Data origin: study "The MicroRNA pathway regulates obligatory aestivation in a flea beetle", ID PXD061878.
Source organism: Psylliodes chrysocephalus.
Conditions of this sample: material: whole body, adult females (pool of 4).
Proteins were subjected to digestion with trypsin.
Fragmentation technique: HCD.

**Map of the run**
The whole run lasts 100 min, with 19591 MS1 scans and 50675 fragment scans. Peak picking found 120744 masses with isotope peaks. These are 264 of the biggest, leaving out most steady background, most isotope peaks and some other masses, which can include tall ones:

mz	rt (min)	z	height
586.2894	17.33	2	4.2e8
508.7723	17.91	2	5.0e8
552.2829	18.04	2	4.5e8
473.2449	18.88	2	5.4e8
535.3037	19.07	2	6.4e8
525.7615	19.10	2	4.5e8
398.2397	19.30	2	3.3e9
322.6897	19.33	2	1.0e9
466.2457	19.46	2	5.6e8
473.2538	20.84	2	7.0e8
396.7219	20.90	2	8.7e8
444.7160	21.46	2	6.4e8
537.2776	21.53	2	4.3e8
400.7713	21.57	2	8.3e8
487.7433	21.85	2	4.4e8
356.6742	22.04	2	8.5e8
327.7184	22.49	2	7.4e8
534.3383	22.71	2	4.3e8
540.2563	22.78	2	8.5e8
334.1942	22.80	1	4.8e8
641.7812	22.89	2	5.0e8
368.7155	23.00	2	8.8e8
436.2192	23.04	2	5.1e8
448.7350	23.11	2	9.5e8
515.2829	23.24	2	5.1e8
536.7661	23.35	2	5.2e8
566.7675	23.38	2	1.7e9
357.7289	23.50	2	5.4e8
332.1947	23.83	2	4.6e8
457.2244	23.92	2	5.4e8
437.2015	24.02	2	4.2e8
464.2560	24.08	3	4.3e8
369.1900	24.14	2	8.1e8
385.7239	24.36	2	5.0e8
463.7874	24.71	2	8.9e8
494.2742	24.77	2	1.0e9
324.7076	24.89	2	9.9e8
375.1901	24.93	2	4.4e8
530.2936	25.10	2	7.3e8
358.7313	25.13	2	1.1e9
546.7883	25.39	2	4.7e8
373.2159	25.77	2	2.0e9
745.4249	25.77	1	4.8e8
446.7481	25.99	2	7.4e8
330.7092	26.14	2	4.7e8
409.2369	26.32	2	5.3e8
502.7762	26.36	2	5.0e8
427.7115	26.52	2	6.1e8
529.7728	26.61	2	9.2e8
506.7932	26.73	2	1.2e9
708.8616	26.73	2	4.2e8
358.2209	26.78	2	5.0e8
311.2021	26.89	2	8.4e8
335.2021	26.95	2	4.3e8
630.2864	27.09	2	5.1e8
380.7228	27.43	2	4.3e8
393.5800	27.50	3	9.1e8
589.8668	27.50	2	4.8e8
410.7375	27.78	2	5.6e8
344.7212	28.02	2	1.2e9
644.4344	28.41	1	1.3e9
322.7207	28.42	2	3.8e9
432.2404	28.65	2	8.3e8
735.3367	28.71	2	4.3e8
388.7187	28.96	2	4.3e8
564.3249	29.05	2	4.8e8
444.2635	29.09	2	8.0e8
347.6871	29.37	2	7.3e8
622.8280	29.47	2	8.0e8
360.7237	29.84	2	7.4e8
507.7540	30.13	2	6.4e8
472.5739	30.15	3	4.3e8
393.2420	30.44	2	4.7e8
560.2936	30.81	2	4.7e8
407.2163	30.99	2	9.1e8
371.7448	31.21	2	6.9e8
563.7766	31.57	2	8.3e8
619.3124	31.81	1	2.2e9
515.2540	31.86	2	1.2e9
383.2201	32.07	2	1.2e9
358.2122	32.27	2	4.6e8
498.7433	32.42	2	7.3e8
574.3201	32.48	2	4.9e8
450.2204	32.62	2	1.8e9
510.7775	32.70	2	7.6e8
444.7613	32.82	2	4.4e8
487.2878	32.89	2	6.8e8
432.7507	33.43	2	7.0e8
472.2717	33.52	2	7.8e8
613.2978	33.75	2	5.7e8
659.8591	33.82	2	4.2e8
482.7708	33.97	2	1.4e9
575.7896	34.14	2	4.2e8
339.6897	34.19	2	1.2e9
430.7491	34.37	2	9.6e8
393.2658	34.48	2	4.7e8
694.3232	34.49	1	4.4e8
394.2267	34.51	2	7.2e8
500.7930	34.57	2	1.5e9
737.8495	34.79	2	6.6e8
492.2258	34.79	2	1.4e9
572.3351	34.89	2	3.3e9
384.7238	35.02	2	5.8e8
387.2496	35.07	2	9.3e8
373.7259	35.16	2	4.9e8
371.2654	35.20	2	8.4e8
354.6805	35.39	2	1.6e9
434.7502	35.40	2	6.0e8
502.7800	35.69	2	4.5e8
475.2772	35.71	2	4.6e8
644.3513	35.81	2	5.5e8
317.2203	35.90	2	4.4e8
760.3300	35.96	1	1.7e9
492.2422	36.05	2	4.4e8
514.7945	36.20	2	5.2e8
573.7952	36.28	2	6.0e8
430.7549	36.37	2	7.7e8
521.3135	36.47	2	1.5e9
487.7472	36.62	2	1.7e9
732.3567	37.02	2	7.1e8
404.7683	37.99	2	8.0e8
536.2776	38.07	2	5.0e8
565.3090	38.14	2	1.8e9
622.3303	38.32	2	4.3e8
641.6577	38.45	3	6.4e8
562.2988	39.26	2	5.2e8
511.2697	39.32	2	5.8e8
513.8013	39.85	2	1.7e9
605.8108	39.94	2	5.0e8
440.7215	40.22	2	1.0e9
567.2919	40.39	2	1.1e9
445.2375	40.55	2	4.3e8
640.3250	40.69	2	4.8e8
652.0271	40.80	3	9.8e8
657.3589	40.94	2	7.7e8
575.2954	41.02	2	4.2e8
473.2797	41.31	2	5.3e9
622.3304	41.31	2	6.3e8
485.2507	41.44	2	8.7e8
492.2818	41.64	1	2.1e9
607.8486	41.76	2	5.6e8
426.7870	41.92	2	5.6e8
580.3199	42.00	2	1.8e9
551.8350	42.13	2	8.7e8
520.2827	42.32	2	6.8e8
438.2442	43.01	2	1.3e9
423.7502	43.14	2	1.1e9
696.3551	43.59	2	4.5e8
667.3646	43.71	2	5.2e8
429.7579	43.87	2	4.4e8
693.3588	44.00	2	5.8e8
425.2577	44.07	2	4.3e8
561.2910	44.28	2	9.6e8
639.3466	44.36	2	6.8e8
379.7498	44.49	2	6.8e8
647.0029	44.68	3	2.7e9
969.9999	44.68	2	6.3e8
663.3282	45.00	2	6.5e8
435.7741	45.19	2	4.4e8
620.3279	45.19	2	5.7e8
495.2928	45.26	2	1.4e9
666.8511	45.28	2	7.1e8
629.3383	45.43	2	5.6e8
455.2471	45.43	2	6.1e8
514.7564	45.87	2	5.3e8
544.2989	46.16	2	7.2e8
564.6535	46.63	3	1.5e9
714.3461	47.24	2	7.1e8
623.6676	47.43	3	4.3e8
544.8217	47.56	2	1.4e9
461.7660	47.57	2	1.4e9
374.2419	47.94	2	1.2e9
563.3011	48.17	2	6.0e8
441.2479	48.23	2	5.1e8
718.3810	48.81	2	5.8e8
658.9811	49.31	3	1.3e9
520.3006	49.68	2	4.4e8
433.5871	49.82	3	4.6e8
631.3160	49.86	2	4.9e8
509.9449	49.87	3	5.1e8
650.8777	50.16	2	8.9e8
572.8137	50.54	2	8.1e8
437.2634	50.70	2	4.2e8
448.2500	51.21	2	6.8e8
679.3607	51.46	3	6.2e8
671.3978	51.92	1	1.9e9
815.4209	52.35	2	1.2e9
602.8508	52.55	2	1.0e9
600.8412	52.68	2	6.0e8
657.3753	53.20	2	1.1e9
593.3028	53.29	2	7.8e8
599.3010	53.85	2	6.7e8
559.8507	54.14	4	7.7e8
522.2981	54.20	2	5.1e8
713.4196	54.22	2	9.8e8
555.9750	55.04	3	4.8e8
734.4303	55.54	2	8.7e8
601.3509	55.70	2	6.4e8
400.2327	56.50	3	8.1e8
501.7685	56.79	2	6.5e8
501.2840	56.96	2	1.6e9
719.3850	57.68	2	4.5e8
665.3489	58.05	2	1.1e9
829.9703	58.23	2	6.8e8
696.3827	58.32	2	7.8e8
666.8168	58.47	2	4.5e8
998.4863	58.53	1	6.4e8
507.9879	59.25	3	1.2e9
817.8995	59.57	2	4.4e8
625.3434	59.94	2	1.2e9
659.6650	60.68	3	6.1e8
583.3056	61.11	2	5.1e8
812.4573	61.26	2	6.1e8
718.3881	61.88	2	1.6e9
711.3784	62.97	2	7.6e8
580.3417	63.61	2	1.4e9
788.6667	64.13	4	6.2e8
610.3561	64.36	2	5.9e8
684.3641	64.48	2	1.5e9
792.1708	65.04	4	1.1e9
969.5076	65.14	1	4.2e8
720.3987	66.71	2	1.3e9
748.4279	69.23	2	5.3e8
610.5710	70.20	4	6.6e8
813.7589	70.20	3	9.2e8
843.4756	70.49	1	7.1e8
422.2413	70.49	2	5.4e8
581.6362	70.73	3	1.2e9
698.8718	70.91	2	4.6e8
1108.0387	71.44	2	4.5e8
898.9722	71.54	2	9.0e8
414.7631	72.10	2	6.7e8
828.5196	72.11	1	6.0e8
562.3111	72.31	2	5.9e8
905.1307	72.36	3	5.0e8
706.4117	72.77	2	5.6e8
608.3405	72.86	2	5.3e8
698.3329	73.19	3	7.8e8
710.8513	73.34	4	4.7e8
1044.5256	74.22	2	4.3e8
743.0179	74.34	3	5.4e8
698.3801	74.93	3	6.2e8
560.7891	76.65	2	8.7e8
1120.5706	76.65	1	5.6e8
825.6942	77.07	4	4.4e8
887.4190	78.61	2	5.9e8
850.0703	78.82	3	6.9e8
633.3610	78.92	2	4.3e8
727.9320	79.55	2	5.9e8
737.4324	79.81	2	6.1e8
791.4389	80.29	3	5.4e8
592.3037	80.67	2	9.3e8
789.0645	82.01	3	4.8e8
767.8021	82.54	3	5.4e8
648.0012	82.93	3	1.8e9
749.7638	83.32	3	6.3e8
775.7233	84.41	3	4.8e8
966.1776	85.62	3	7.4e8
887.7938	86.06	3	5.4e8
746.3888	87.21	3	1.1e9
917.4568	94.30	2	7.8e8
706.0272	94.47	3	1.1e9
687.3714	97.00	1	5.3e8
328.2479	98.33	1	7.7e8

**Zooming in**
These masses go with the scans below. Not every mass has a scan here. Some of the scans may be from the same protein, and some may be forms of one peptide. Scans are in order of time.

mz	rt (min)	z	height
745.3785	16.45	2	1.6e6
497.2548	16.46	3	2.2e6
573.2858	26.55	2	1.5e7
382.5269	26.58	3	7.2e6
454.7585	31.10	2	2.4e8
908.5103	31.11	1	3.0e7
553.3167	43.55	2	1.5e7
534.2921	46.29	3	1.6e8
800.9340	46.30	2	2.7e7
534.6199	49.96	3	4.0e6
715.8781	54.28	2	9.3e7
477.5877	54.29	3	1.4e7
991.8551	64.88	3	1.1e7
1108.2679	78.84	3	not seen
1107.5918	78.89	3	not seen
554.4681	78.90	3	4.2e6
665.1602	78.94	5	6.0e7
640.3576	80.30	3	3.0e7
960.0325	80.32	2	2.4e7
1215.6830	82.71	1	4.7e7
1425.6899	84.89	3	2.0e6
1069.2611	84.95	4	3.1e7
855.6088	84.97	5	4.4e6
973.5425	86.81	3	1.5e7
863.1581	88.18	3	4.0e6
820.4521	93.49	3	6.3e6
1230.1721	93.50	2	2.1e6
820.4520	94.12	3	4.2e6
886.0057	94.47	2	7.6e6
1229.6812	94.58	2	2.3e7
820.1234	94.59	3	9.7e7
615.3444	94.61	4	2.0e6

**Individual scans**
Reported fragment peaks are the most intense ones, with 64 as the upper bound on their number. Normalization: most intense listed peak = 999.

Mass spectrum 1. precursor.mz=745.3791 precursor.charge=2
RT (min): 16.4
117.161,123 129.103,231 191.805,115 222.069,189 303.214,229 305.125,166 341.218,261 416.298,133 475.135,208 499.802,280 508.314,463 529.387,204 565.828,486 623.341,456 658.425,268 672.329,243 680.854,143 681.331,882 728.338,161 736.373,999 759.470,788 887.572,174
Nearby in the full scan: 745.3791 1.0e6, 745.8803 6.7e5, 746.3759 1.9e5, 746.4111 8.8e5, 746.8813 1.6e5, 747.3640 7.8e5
First choice: (+42.01)-SDDDQKTEIIRK, 99%
Fragment matches:
129.103  y1-H2O
303.214  y2
416.298  y3
475.135  b4
499.802  y8-NH3^2
508.314  y8^2
529.387  y4
565.828  y9^2
623.341  y10^2
658.425  y5
672.329  b11^2
680.854  y11^2
736.373  precursor-H2O^2
759.470  y6
887.572  y7

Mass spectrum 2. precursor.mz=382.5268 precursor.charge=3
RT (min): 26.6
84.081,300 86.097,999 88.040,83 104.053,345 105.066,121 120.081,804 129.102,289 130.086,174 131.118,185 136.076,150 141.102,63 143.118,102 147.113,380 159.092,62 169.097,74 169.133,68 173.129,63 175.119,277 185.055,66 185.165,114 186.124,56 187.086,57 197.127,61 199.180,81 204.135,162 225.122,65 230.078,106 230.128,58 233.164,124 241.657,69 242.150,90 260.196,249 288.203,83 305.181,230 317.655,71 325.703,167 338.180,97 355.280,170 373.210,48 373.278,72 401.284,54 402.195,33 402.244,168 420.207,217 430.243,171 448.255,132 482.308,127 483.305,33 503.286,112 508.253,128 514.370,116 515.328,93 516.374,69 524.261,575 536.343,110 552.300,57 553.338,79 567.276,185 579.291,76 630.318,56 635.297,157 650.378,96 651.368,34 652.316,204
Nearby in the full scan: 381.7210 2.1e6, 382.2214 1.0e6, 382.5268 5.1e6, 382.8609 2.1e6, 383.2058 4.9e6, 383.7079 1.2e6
First choice: KAFTMFDTGK, 99%
Fragment matches:
84.081  imm(K-NH3)
88.040  imm(D)
104.053  imm(M)
120.081  imm(F)
129.102  y1-H2O
130.086  y1-NH3
147.113  y1
186.124  y2-H2O
204.135  y2
305.181  y3
402.195  y4-H2O
420.207  y4
430.243  b4-H2O
448.255  b4
567.276  y5
579.291  b5

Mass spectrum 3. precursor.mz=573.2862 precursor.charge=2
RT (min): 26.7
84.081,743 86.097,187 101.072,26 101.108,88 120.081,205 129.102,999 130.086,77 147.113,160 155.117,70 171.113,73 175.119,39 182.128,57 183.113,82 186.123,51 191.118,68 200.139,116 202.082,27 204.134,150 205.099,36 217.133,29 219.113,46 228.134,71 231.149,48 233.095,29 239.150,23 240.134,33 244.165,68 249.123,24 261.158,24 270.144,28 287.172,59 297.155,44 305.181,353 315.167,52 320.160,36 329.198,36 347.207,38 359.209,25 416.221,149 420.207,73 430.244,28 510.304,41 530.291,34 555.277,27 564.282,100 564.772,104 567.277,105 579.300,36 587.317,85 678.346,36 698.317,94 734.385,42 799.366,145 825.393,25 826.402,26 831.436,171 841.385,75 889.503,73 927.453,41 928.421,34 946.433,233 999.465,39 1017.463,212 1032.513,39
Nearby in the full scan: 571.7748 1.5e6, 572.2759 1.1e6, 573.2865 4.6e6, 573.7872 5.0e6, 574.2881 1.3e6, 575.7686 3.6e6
Same neutral mass as scan 2, at another charge and at about the same time. Recurring here: scan 2's b5, y1, y2, y3, y4 and y5.
First choice: KAFTMFDTGK, 99%
Fragment matches:
84.081  imm(K-NH3)
101.108  a1
120.081  imm(F)
129.102  y1-H2O
130.086  y1-NH3
147.113  y1
182.128  b2-H2O
183.113  b2-NH3
186.123  y2-H2O
191.118  internal-AF-CO
200.139  b2
204.134  y2
205.099  internal-TM-CO
219.113  internal-AF
233.095  internal-TM
249.123  internal-FT
287.172  y3-H2O
305.181  y3
320.160  internal-AFT
329.198  b3-H2O
347.207  b3
420.207  y4
430.244  b4-H2O
564.282  precursor-H2O^2
564.772  precursor-NH3^2
567.277  y5
579.300  b5
698.317  y6
799.366  y7
841.385  b7
928.421  y8-H2O
946.433  y8
999.465  b9
1017.463  y9

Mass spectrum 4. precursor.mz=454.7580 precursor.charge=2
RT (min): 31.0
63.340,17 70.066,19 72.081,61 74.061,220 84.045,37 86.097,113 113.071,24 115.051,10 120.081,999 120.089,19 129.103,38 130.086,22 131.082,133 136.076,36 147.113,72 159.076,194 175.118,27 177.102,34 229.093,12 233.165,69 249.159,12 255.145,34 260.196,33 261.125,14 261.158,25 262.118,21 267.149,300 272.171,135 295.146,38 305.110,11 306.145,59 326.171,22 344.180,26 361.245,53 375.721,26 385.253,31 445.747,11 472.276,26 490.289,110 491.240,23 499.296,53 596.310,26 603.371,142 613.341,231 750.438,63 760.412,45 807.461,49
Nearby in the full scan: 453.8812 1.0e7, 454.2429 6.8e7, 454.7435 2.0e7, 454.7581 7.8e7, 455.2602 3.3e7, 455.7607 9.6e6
First choice: TGFIETIK, 99%
Fragment matches:
74.061  a1
84.045  imm(E-H2O)
86.097  imm(L/I)
120.081  imm(F)
129.103  y1-H2O
130.086  y1-NH3
131.082  a2
147.113  y1
159.076  b2
233.165  internal-FI-CO
260.196  y2
261.158  internal-FI
306.145  b3
326.171  internal-IET-H2O
344.180  internal-IET
361.245  y3
375.721  y6^2
472.276  y4-H2O
490.289  y4
603.371  y5
750.438  y6
807.461  y7

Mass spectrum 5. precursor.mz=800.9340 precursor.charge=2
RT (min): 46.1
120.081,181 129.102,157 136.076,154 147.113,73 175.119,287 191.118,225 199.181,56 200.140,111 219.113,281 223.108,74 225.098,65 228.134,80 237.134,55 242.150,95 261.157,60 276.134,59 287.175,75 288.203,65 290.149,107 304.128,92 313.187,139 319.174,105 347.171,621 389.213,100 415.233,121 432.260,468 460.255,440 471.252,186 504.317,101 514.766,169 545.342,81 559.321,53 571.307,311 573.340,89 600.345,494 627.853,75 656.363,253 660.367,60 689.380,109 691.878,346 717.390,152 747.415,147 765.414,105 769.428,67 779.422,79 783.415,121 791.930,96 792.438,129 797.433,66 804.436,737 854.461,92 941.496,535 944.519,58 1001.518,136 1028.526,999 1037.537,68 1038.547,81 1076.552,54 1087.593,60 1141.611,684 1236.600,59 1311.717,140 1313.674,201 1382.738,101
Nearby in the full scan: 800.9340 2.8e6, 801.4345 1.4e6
First choice: AFAGIISHGFPNTLR, 99%
Fragment matches:
120.081  imm(F)
175.119  y1
191.118  a2
219.113  b2
225.098  internal-SH
242.150  internal-AGI
276.134  internal-FAG
288.203  y2
290.149  b3
319.174  a4
347.171  b4
432.260  a5
460.255  b5
471.252  y8^2
514.766  y9^2
545.342  a6
571.307  y10^2
573.340  b6
600.345  y5
627.853  y11^2
656.363  y12^2
660.367  b7
691.878  y13^2
747.415  y6
765.414  y14^2
779.422  b8-H2O
791.930  precursor-H2O^2
792.438  precursor-H2O^2 isotope
797.433  b8
804.436  y7
854.461  b9
941.496  y8
1001.518  b10
1028.526  y9
1141.611  y10
1311.717  y12
1313.674  b13
1382.738  y13

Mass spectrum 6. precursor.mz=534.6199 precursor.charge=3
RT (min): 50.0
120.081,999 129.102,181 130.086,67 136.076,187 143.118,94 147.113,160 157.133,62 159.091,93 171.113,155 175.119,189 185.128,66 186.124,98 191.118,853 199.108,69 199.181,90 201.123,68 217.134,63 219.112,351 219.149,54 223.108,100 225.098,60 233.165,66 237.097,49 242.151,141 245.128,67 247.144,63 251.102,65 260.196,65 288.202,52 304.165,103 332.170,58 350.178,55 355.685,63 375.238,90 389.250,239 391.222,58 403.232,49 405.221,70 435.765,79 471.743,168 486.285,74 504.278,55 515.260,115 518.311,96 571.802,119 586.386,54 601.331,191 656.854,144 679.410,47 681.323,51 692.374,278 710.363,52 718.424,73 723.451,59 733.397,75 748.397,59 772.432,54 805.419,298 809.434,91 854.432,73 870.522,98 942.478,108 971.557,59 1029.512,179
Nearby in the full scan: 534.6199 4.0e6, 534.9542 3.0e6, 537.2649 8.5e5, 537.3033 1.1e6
Compared with scan 5, this peptide measures about 0.98 Da heavier. Shared peaks include that scan's b2, y1 and y2. Shifted by that mass, divided by the ion's charge: that scan's y5 to 601.331, y6 to 748.397, y7 to 805.419, y8 to 942.478, y8^2 to 471.743.
First choice: AFAGIISHGFPN(+0.98)TLR, 99%
Fragment matches:
120.081  imm(F)
143.118  internal-GI-CO
171.113  internal-GI
175.119  y1
186.124  y3-H2O^2
191.118  a2
201.123  internal-IS
217.134  internal-FP-CO
219.112  b2
225.098  internal-SH
242.151  internal-AGI
245.128  internal-FP
288.202  y2
389.250  y3
471.743  y8^2
504.278  y4
515.260  y9^2
571.802  y10^2
601.331  y5
656.854  y12^2
692.374  y13^2
748.397  y6
805.419  y7
942.478  y8
1029.512  y9

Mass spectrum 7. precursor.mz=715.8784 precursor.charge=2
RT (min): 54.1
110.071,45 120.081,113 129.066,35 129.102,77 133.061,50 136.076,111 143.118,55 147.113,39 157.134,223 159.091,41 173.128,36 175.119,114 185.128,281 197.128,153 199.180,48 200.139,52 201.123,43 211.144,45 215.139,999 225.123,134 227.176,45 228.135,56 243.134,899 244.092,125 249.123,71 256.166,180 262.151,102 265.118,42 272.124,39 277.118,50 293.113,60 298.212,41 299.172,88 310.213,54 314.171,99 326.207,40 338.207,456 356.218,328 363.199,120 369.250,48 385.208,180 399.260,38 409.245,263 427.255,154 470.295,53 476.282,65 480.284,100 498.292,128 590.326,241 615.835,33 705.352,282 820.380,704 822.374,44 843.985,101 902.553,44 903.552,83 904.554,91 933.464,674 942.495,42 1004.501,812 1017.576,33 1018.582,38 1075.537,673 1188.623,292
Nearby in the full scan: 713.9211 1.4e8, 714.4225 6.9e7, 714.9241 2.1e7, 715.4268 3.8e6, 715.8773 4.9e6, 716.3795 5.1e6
First choice: EILAALDDNLTSR, 99%
Fragment matches:
157.134  internal-LA-CO
175.119  y1
185.128  internal-LA
199.180  internal-IL-CO
200.139  internal-NL-CO
215.139  a2
225.123  b2-H2O
227.176  internal-IL
228.135  internal-NL
243.134  b2
256.166  internal-LAA
262.151  y2
298.212  internal-ILA
338.207  b3-H2O
356.218  b3
363.199  y3
369.250  internal-ILAA
399.260  a4
409.245  b4-H2O
427.255  b4
470.295  a5
476.282  y4
480.284  b5-H2O
498.292  b5
590.326  y5
705.352  y6
820.380  y7
933.464  y8
1004.501  y9
1075.537  y10
1188.623  y11

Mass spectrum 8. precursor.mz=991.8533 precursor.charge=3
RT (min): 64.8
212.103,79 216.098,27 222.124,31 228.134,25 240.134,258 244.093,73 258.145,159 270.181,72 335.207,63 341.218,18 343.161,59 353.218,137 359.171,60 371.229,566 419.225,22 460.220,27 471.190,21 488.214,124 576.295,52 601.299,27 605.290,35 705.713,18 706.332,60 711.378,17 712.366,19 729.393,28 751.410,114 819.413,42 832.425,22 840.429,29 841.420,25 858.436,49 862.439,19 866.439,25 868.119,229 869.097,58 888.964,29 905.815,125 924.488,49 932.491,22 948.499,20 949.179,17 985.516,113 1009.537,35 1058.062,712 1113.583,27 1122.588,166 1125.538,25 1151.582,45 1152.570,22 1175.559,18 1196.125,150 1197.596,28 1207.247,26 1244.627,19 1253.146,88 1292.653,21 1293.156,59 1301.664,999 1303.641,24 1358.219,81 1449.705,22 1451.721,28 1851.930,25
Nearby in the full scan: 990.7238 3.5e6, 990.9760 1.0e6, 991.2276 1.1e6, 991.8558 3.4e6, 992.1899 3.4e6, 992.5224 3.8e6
First choice: unidentified

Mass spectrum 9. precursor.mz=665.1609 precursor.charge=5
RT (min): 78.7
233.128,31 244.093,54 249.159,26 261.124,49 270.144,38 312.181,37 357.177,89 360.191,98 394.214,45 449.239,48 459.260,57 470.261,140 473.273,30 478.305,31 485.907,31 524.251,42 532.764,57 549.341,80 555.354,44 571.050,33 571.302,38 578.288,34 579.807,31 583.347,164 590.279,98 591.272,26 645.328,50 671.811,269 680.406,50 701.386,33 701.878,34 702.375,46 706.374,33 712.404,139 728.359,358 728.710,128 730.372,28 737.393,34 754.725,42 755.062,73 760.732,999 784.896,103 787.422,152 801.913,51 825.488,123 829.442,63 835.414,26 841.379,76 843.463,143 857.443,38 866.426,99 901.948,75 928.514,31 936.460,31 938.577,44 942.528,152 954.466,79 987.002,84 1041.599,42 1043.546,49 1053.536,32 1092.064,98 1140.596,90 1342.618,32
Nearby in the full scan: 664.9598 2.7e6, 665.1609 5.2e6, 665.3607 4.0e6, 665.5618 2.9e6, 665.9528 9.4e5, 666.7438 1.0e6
First choice: ILDQIPYVVPPLGLAYIIYDQTEKEHHR with an M+1 precursor, 99%
Fragment matches:
233.128  internal-PY-CO
244.093  internal-DQ
261.124  internal-PY
312.181  y2
357.177  internal-LDQ
360.191  internal-PYV
449.239  y3
459.260  internal-PYVV
470.261  b4
478.305  internal-PPLGL
485.907  y11^3
524.251  y8-NH3^2
532.764  y8^2
549.341  internal-PPLGLA
555.354  a5
578.288  y4
583.347  b5
590.279  y9^2
671.811  y10^2
680.406  b6
706.374  y5
728.359  y11^2
760.732  y19^3
784.896  y12^2
835.414  y6
843.463  b7
866.426  y13^2
901.948  y14^2
936.460  y7
942.528  b8
987.002  y16^2
1041.599  b9
1043.546  y17^2
1092.064  y18^2
1140.596  y19^2
1342.618  y10

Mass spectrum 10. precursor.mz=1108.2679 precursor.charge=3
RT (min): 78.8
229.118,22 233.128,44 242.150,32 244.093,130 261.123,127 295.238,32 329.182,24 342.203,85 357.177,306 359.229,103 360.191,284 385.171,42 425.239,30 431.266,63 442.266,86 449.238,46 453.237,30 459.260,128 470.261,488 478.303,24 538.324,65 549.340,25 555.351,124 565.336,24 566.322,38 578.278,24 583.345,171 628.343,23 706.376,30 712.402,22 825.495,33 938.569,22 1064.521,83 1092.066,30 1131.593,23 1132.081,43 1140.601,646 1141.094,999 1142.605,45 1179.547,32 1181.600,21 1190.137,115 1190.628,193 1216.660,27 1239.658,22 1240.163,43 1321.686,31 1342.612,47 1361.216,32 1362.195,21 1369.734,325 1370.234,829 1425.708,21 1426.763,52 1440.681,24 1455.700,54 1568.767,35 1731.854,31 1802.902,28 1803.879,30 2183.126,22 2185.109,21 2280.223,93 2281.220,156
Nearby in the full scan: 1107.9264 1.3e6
First choice: ILDQIPYVVPPLGLAYIIYDQTEKEHHR with an M+2 precursor, 99%
Fragment matches:
242.150  internal-GLA
342.203  b3
357.177  internal-LDQ
360.191  internal-PYV
442.266  a4
449.238  y3
453.237  b4-NH3
459.260  internal-PYVV
470.261  b4
478.303  internal-PPLGL
549.340  internal-PPLGLA
555.351  a5
565.336  b5-H2O
566.322  b5-NH3
578.278  y4
583.345  b5
706.376  y5
1064.521  y8
1092.066  y18^2
1131.593  y19-H2O^2
1132.081  y19-NH3^2
1140.601  y19^2
1141.094  y19^2 isotope
1179.547  y9
1181.600  y20-NH3^2
1190.137  y20^2
1239.658  y21^2
1240.163  y21^2 isotope
1342.612  y10
1361.216  y23-NH3^2
1369.734  y23^2
1370.234  y23^2 isotope
1455.700  y11
1568.767  y12
1731.854  y13
1802.902  y14
2183.126  y18

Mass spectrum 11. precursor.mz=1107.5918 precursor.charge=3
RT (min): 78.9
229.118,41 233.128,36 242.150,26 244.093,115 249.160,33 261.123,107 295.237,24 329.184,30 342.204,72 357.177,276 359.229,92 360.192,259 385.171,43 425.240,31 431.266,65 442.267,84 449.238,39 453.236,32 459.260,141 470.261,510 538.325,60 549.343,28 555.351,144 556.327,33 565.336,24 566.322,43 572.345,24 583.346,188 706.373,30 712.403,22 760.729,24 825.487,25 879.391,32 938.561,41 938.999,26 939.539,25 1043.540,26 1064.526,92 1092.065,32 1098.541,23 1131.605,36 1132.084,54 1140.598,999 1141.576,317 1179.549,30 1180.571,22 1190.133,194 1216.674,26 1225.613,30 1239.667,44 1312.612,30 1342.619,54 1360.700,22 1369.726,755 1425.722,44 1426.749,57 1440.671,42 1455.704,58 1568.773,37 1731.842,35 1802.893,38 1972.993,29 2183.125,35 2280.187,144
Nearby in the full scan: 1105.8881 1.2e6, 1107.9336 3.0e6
First choice: ILDQIPYVVPPLGLAYIIYDQTEKEHHR, 98%
Fragment matches:
229.118  internal-LD
233.128  internal-PY-CO
242.150  internal-QI
244.093  internal-DQ
261.123  internal-PY
342.204  b3
357.177  internal-LDQ
360.192  internal-PYV
442.267  a4
449.238  y3
453.236  b4-NH3
459.260  internal-PYVV
470.261  b4
549.343  internal-PPLGLA
555.351  a5
565.336  b5-H2O
566.322  b5-NH3
583.346  b5
706.373  y5
1043.540  y17^2
1064.526  y8
1092.065  y18^2
1131.605  y19-H2O^2
1132.084  y19-NH3^2
1140.598  y19^2
1179.549  y9
1190.133  y20^2
1239.667  y21^2
1342.619  y10
1360.700  y23-H2O^2
1369.726  y23^2
1455.704  y11
1568.773  y12
1731.842  y13
1802.893  y14
1972.993  y16
2183.125  y18
2280.187  y19

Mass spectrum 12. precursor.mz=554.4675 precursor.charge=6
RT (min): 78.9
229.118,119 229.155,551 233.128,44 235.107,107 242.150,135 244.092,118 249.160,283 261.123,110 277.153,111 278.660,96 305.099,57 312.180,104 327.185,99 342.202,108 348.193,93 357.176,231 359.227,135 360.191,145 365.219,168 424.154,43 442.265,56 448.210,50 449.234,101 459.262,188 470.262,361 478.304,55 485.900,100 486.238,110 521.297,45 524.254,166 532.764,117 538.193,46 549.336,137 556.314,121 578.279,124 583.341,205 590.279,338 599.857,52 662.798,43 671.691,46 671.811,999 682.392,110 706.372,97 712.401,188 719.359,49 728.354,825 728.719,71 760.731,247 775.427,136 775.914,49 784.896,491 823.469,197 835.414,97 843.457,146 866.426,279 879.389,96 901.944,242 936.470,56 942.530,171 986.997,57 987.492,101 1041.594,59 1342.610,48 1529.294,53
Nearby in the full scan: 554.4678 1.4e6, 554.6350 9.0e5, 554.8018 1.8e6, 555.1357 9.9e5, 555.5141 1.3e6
First choice: ILDQIPYVVPPLGLAYIIYDQTEKEHHR with an M+1 precursor, 99%
Fragment matches:
229.118  internal-LD
233.128  internal-PY-CO
235.107  internal-AY
242.150  internal-QI
244.092  internal-DQ
249.160  internal-YI-CO
261.123  internal-PY
277.153  internal-YI
312.180  y2
342.202  b3
348.193  internal-LAY
357.176  internal-LDQ
360.191  internal-PYV
365.219  internal-PPLG
442.265  a4
448.210  y10^3
449.234  y3
459.262  internal-PYVV
470.262  b4
478.304  internal-PPLGL
485.900  y11^3
486.238  y11^3 isotope
524.254  y8-NH3^2
532.764  y8^2
549.336  internal-PPLGLA
556.314  internal-PYVVP
578.279  y4
583.341  b5
590.279  y9^2
662.798  y10-H2O^2
671.811  y10^2
706.372  y5
728.354  y11^2
760.731  y19^3
784.896  y12^2
835.414  y6
843.457  b7
866.426  y13^2
901.944  y14^2
936.470  y7
942.530  b8
986.997  y16^2
987.492  y16^2 isotope
1041.594  b9
1342.610  y10

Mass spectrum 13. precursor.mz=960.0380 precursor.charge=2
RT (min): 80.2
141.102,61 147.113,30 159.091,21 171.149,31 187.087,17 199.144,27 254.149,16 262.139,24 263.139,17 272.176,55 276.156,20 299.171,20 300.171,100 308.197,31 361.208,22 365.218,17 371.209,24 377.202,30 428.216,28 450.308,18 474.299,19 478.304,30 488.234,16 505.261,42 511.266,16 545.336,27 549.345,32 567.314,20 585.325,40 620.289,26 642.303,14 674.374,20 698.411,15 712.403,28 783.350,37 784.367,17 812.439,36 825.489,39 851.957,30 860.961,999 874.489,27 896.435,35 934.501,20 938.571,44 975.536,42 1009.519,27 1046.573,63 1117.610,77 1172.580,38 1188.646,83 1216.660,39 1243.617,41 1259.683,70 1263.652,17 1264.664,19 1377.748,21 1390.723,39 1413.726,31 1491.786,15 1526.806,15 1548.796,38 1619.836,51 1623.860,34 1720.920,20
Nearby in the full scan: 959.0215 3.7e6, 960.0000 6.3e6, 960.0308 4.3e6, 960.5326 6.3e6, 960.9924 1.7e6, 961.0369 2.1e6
First choice: VVPPLGLAYIIYDQTEK, 90%
Fragment matches:
147.113  y1
171.149  a2
199.144  b2
276.156  y2
308.197  internal-PPL
365.218  internal-PPLG
377.202  y3
478.304  internal-PPLGL
488.234  y4-NH3
505.261  y4
620.289  y5
783.350  y6
812.439  y14^2
851.957  y15-H2O^2
860.961  y15^2
896.435  y7
1009.519  y8
1172.580  y9
1243.617  y10
1413.726  y12
1526.806  y13
1623.860  y14
1720.920  y15

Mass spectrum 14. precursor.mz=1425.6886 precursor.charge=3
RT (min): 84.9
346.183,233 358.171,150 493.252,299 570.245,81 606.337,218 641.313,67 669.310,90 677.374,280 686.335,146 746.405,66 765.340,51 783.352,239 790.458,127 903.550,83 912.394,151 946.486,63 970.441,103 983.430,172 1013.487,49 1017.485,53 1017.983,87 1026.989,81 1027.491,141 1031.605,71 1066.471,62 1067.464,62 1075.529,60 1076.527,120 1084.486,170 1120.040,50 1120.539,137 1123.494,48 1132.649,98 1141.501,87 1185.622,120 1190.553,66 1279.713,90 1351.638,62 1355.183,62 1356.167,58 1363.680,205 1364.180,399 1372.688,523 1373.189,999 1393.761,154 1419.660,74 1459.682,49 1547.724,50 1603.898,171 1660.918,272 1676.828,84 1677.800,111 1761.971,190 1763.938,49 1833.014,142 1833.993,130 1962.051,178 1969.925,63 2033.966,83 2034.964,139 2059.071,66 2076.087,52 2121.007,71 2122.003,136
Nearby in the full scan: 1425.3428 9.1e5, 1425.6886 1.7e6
First choice: KNDPDKTGQVNFDGFFEIVSPFLEEDLDEAETQQELK with an M+3 precursor, 90%
Fragment matches:
358.171  b3
570.245  b5
746.405  y6
765.340  y13-H2O^2
946.486  y8
970.441  b17^2
1017.485  y17^2
1017.983  b18-H2O^2
1026.989  b18^2
1027.491  b18^2 isotope
1075.529  y9
1076.527  b19^2
1120.040  b20^2
1120.539  b20^2 isotope
1190.553  y10
1459.682  b13
1547.724  y13
2033.966  y17
2034.964  b18-H2O
2121.007  y18
2122.003  y18 isotope

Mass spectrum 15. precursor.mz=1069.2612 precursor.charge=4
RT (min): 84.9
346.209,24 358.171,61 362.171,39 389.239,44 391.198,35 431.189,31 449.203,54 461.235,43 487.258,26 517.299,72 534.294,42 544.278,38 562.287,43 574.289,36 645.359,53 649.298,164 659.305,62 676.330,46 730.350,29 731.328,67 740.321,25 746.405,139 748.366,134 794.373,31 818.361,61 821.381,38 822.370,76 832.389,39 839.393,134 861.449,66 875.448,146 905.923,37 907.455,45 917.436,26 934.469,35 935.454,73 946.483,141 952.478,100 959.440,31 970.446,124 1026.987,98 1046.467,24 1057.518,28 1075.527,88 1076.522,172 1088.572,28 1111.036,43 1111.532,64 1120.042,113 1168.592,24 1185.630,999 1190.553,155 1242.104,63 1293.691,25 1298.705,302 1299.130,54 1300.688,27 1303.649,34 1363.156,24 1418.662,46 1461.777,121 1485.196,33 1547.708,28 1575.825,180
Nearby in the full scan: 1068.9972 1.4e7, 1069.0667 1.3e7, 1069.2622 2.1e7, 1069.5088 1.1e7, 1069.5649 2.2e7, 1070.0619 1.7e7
First choice: KNDPDKTGQVNFDGFFEIVSPFLEEDLDEAETQQELK with an M+2 precursor, 99%
Fragment matches:
358.171  b3
389.239  y3
391.198  b7-H2O^2
487.258  internal-PFLE
517.299  y4
645.359  y5
730.350  b13^2
731.328  internal-PFLEED
746.405  y6
832.389  b15^2
839.393  b8-NH3
875.448  y7
905.923  b16^2
946.483  y8
970.446  b17^2
1026.987  b18^2
1057.518  y9-H2O
1075.527  y9
1076.522  b19^2
1111.036  b20-H2O^2
1111.532  b20-NH3^2
1120.042  b20^2
1190.553  y10
1242.104  b22^2
1303.649  y11
1363.156  b24^2
1418.662  y12
1485.196  b26^2
1547.708  y13

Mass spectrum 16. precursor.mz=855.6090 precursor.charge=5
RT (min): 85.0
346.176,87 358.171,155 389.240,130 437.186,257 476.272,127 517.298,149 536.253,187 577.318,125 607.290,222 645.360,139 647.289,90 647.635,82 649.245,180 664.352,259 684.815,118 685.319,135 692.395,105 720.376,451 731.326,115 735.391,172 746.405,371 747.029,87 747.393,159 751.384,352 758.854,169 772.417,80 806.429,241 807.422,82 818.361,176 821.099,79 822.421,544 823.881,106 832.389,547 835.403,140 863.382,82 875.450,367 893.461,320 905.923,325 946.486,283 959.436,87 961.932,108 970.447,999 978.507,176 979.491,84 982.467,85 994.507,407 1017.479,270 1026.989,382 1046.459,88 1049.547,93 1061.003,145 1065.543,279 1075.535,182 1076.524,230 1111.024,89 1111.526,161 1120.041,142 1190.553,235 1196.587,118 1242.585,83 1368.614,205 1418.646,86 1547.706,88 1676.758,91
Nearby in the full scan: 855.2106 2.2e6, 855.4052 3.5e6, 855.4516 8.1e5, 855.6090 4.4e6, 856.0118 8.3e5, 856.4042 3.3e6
First choice: KNDPDKTGQVNFDGFFEIVSPFLEEDLDEAETQQELK with an M+2 precursor, 99%
Fragment matches:
358.171  b3
389.240  y3
517.298  y4
645.360  y5
731.326  internal-PFLEED
746.405  y6
747.029  b20^3
758.854  b14^2
823.881  b15-NH3^2
832.389  b15^2
875.450  y7
905.923  b16^2
946.486  y8
961.932  b17-NH3^2
970.447  b17^2
1017.479  y17^2
1026.989  b18^2
1061.003  y18^2
1065.543  b10-H2O
1075.535  y9
1076.524  b19^2
1111.024  b20-H2O^2
1111.526  b20-NH3^2
1120.041  b20^2
1190.553  y10
1547.706  y13
1676.758  y14

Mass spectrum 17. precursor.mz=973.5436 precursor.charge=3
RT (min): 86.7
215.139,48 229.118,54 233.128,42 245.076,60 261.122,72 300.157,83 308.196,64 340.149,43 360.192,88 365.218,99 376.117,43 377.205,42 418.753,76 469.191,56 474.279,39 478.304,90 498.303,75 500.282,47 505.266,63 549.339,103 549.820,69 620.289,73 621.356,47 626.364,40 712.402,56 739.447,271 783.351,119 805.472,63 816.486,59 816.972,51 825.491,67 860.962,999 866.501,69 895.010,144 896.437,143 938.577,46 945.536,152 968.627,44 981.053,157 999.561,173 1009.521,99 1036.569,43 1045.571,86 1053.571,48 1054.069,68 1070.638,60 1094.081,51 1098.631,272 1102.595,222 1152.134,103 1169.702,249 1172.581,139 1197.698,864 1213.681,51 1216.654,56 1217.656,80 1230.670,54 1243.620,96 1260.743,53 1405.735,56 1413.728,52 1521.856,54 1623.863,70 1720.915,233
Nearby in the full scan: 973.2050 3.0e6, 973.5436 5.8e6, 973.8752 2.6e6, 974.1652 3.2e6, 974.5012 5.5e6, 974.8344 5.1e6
First choice: RILDQIPYVVPPLGLAYIIYDQTEK with an M+1 precursor, 99%
Fragment matches:
229.118  internal-LD
233.128  internal-PY-CO
261.122  internal-PY
308.196  internal-PPL
360.192  internal-PYV
365.218  internal-PPLG
377.205  y3
418.753  b7^2
478.304  internal-PPLGL
498.303  b4
500.282  b8^2
505.266  y4
549.339  internal-PPLGLA
549.820  b9^2
620.289  y5
626.364  b5
739.447  b6
783.351  y6
860.962  y15^2
896.437  y7
999.561  b8
1009.521  y8
1070.638  a9
1098.631  b9
1169.702  a10
1172.581  y9
1197.698  b10
1243.620  y10
1413.728  y12
1623.863  y14
1720.915  y15

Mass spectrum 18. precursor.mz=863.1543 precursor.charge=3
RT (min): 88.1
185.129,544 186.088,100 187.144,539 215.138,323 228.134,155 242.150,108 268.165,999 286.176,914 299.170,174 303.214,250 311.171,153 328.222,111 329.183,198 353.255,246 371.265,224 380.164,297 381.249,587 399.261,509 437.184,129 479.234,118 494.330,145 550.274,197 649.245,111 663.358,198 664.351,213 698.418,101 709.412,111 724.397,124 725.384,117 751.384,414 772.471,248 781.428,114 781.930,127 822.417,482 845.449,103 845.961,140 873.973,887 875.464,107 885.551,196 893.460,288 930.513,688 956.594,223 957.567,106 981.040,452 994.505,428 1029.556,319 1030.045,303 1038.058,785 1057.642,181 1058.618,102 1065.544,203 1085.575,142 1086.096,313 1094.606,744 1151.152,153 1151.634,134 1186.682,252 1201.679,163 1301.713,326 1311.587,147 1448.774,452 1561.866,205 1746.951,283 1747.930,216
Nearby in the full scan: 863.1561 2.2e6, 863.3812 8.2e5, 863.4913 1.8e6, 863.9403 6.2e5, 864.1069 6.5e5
First choice: IATILNTIGQLFDETALNELIRK with an M+1 precursor, 99%
Fragment matches:
185.129  b2
186.088  internal-GQ
187.144  internal-TI-CO
215.138  internal-TI
228.134  internal-LN
242.150  internal-QL
268.165  b3-H2O
286.176  b3
299.170  internal-IGQ
303.214  y2
311.171  internal-LNT-H2O
328.222  internal-TIL
329.183  internal-LNT
371.265  a4
381.249  b4-H2O
399.261  b4
494.330  b5-H2O
709.412  b7-H2O
772.471  y6
781.428  y13^2
781.930  y13^2 isotope
845.449  y14^2
873.973  y15^2
885.551  y7
930.513  y16^2
956.594  y8
981.040  y17^2
1029.556  y18-NH3^2
1038.058  y18^2
1057.642  y9
1086.096  y19-NH3^2
1094.606  y19^2
1151.152  y20^2
1186.682  y10
1201.679  y21^2
1301.713  y11
1448.774  y12
1561.866  y13
1746.951  y15

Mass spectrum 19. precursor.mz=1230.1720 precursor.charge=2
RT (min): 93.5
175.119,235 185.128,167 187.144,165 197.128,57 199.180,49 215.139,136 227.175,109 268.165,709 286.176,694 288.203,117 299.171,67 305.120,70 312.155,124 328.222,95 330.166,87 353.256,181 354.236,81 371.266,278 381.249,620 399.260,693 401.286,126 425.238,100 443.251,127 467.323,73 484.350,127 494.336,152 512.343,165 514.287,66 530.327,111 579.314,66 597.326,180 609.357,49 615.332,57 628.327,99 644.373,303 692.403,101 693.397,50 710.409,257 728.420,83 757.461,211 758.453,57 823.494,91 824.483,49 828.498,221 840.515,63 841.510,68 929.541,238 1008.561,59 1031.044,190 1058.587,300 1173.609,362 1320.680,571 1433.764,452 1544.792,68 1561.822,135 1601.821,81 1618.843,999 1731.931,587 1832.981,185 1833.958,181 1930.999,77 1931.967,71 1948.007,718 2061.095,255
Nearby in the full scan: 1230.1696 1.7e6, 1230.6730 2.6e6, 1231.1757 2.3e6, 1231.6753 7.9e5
First choice: IATILN(+0.98)TIGQLFDETALNELIR, 90%
Fragment matches:
175.119  y1
185.128  b2
187.144  internal-TI-CO
197.128  internal-TI-H2O
199.180  internal-IL-CO
215.139  internal-TI
227.175  internal-IL
268.165  b3-H2O
286.176  b3
288.203  y2
299.171  internal-IGQ
312.155  internal-LN(+0.98)T-H2O
328.222  internal-TIL
330.166  internal-LN(+0.98)T
371.266  a4
381.249  b4-H2O
399.260  b4
401.286  y3
443.251  internal-TILN(+0.98)
484.350  a5
494.336  b5-H2O
512.343  b5
530.327  y4
609.357  b6-H2O
644.373  y5
710.409  b7-H2O
728.420  b7
757.461  y6
823.494  b8-H2O
824.483  b8-NH3
828.498  y7
841.510  b8
929.541  y8
1008.561  b10-H2O
1031.044  y18^2
1058.587  y9
1173.609  y10
1320.680  y11
1433.764  y12
1544.792  y13-NH3
1561.822  y13
1601.821  y14-NH3
1618.843  y14
1731.931  y15
1832.981  y16
1948.007  y17
2061.095  y18

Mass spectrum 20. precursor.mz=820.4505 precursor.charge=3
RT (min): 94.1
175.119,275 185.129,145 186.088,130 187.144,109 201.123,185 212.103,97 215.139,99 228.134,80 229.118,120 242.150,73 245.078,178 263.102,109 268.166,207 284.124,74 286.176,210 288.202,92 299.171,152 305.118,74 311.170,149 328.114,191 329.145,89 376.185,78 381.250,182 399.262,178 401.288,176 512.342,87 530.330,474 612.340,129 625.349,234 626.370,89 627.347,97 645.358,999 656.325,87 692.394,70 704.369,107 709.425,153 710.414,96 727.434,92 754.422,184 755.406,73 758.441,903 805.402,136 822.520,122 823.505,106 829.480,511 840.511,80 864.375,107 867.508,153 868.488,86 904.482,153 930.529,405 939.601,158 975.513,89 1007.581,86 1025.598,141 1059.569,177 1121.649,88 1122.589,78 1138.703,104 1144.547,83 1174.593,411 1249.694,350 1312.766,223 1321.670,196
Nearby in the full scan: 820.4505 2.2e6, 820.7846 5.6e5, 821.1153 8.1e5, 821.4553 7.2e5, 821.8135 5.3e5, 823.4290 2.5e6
The same neutral mass as scan 19, at another charge. A modification may sit on another residue here, which would move the fragments between the two sites. The peaks in common include that scan's b2, b3, b4, b5, y1, y2, y3 and y4.
First choice: IATILNTIGQLFDETALN(+0.98)ELIR, 99%
Fragment matches:
175.119  y1
185.129  b2
186.088  internal-GQ
187.144  internal-TI-CO
201.123  internal-LN(+0.98)-CO
215.139  internal-TI
228.134  internal-LN
229.118  internal-LN(+0.98)
242.150  internal-QL
245.078  internal-DE
263.102  internal-FD
268.166  b3-H2O
286.176  b3
288.202  y2
299.171  internal-IGQ
376.185  internal-LFD
381.250  b4-H2O
399.262  b4
401.288  y3
512.342  b5
530.330  y4
627.347  y5-H2O
645.358  y5
709.425  b7-H2O
710.414  b7-NH3
727.434  b7
758.441  y6
829.480  y7
840.511  b8
930.529  y8
1007.581  b10-H2O
1025.598  b10
1059.569  y9
1121.649  b11-NH3
1174.593  y10
1321.670  y11

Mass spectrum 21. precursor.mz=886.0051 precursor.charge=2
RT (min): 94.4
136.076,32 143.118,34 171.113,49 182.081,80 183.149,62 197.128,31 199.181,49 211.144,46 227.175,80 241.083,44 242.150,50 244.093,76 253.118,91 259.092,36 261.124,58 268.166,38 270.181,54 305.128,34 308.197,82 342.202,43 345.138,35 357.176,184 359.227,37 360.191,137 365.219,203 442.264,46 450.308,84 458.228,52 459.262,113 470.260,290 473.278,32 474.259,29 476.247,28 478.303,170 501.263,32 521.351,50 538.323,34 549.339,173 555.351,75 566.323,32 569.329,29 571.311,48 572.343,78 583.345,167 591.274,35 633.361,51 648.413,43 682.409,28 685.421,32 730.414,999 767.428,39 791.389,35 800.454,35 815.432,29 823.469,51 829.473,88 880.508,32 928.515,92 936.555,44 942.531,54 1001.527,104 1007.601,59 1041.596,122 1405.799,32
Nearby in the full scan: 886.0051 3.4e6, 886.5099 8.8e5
Relative to scan 11, the neutral mass is about 1549.76 Da lighter. The peaks in common include scan 11's b3, b4 and b5. Shifted by that mass: scan 11's y13 to 182.081 (y1 here), y18 to 633.361 (y6 here), y19 to 730.414 (y7 here).
First choice: ILDQIPYVVPPLGLAY, 99%
Fragment matches:
136.076  imm(Y)
143.118  internal-LG-CO
171.113  internal-LG
182.081  y1
183.149  internal-IP-CO
197.128  internal-VP
199.181  a2
211.144  internal-IP
227.175  b2
242.150  internal-QI
244.093  internal-DQ
253.118  y2
261.124  internal-PY
268.166  internal-PLG
308.197  internal-PPL
342.202  b3
357.176  internal-LDQ
360.191  internal-PYV
365.219  internal-PPLG
442.264  a4
459.262  internal-PYVV
470.260  b4
473.278  internal-IPYV
478.303  internal-PPLGL
549.339  internal-PPLGLA
555.351  a5
566.323  b5-NH3
583.345  b5
633.361  y6
730.414  y7
829.473  y8
942.531  b8
1041.596  b9
1405.799  b13

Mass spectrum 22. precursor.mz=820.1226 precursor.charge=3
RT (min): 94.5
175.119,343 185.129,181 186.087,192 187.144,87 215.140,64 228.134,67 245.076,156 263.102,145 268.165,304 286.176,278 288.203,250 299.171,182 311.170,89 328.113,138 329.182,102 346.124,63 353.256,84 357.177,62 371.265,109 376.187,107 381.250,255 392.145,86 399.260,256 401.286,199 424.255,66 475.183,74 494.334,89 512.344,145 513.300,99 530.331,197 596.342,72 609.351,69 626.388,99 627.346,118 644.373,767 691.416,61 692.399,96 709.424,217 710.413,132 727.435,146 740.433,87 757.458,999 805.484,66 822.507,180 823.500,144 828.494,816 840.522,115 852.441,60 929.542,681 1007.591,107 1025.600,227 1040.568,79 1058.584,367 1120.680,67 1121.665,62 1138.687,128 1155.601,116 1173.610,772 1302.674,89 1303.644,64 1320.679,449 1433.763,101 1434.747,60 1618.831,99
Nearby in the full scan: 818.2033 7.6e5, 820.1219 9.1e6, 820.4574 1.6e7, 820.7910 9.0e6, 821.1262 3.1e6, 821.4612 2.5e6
Against scan 19, this peptide measures about 0.98 Da lighter. Shared peaks include that scan's y6, y7, y8, y9, y10, y11, y12 and y14. Shifted by that mass: scan 19's b7 to 727.435, b8 to 840.522.
First choice: IATILNTIGQLFDETALNELIR, 99%
Fragment matches:
175.119  y1
185.129  b2
186.087  internal-GQ
187.144  internal-TI-CO
215.140  internal-TI
228.134  internal-LN
245.076  internal-DE
263.102  internal-FD
268.165  b3-H2O
286.176  b3
288.203  y2
299.171  internal-IGQ
311.170  internal-LNT-H2O
328.113  internal-DET-H2O
329.182  internal-LNT
346.124  internal-DET
357.177  internal-LNE
371.265  a4
376.187  internal-LFD
381.250  b4-H2O
392.145  internal-FDE
399.260  b4
401.286  y3
494.334  b5-H2O
512.344  b5
513.300  y4-NH3
530.331  y4
626.388  b6
627.346  y5-NH3
644.373  y5
709.424  b7-H2O
710.413  b7-NH3
727.435  b7
740.433  y6-NH3
757.458  y6
822.507  b8-H2O
823.500  b8-NH3
828.494  y7
840.522  b8
929.542  y8
1007.591  b10-H2O
1025.600  b10
1040.568  y9-H2O
1058.584  y9
1120.680  b11-H2O
1121.665  b11-NH3
1138.687  b11
1155.601  y10-H2O
1173.610  y10
1302.674  y11-H2O
1303.644  y11-NH3
1320.679  y11
1433.763  y12
1618.831  y14

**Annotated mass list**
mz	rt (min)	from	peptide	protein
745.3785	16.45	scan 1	(+42.01)-SDDDQKTEIIRK	EF-hand domain-containing protein (A0A9P0CXV4)
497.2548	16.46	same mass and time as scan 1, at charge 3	(+42.01)-SDDDQKTEIIRK	EF-hand domain-containing protein (A0A9P0CXV4)
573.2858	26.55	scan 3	KAFTMFDTGK	EF-hand domain-containing protein (A0A9P0CXV4)
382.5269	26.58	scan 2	KAFTMFDTGK	EF-hand domain-containing protein (A0A9P0CXV4)
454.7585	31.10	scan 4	TGFIETIK	EF-hand domain-containing protein (A0A9P0CXV4)
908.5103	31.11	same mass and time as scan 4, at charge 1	TGFIETIK	EF-hand domain-containing protein (A0A9P0CXV4)
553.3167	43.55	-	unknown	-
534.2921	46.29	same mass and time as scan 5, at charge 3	AFAGIISHGFPNTLR	Cytochrome b-c1 complex subunit 8 (A0A9P0G8J7)
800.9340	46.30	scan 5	AFAGIISHGFPNTLR	Cytochrome b-c1 complex subunit 8 (A0A9P0G8J7)
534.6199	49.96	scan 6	AFAGIISHGFPN(+0.98)TLR	Cytochrome b-c1 complex subunit 8 (A0A9P0G8J7)
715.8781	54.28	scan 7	EILAALDDNLTSR	EF-hand domain-containing protein (A0A9P0CXV4)
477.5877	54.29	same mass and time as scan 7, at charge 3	EILAALDDNLTSR	EF-hand domain-containing protein (A0A9P0CXV4)
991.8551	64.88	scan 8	unknown	-
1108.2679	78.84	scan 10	ILDQIPYVVPPLGLAYIIYDQTEKEHHR with an M+2 precursor	Cytochrome b-c1 complex subunit 8 (A0A9P0G8J7)
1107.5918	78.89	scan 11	ILDQIPYVVPPLGLAYIIYDQTEKEHHR	Cytochrome b-c1 complex subunit 8 (A0A9P0G8J7)
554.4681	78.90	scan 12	ILDQIPYVVPPLGLAYIIYDQTEKEHHR with an M+1 precursor	Cytochrome b-c1 complex subunit 8 (A0A9P0G8J7)
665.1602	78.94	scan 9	ILDQIPYVVPPLGLAYIIYDQTEKEHHR with an M+1 precursor	Cytochrome b-c1 complex subunit 8 (A0A9P0G8J7)
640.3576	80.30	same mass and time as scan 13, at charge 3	VVPPLGLAYIIYDQTEK	Cytochrome b-c1 complex subunit 8 (A0A9P0G8J7)
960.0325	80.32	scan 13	VVPPLGLAYIIYDQTEK	Cytochrome b-c1 complex subunit 8 (A0A9P0G8J7)
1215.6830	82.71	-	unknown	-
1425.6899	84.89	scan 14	KNDPDKTGQVNFDGFFEIVSPFLEEDLDEAETQQELK with an M+3 precursor	EF-hand domain-containing protein (A0A9P0CXV4)
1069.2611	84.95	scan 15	KNDPDKTGQVNFDGFFEIVSPFLEEDLDEAETQQELK with an M+2 precursor	EF-hand domain-containing protein (A0A9P0CXV4)
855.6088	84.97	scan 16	KNDPDKTGQVNFDGFFEIVSPFLEEDLDEAETQQELK with an M+2 precursor	EF-hand domain-containing protein (A0A9P0CXV4)
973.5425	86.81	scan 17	RILDQIPYVVPPLGLAYIIYDQTEK with an M+1 precursor	Cytochrome b-c1 complex subunit 8 (A0A9P0G8J7)
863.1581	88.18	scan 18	IATILNTIGQLFDETALNELIRK with an M+1 precursor	EF-hand domain-containing protein (A0A9P0CXV4)
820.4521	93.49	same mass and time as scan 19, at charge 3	IATILN(+0.98)TIGQLFDETALNELIR	EF-hand domain-containing protein (A0A9P0CXV4)
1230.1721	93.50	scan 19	IATILN(+0.98)TIGQLFDETALNELIR	EF-hand domain-containing protein (A0A9P0CXV4)
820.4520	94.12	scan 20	IATILNTIGQLFDETALN(+0.98)ELIR	EF-hand domain-containing protein (A0A9P0CXV4)
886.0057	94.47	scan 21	ILDQIPYVVPPLGLAY	Cytochrome b-c1 complex subunit 8 (A0A9P0G8J7)
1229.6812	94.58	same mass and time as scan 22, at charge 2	IATILNTIGQLFDETALNELIR	EF-hand domain-containing protein (A0A9P0CXV4)
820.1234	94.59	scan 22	IATILNTIGQLFDETALNELIR	EF-hand domain-containing protein (A0A9P0CXV4)
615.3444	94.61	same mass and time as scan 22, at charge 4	IATILNTIGQLFDETALNELIR	EF-hand domain-containing protein (A0A9P0CXV4)

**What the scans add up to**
- Scans 1, 2, 3, 4, 7, 14, 15, 16, 18, 19, 20 and 22: 7 peptides of EF-hand domain-containing protein (PSYICH_LOCUS7317, A0A9P0CXV4). These scans cover residues 2-89 and 110-122 of its 165 residues.
- Scans 5, 6, 9, 10, 11, 12, 13, 17 and 21: 5 peptides of Cytochrome b-c1 complex subunit 8 (PSYICH_LOCUS4723, A0A9P0G8J7). These scans cover residues 26-69 of its 82 residues.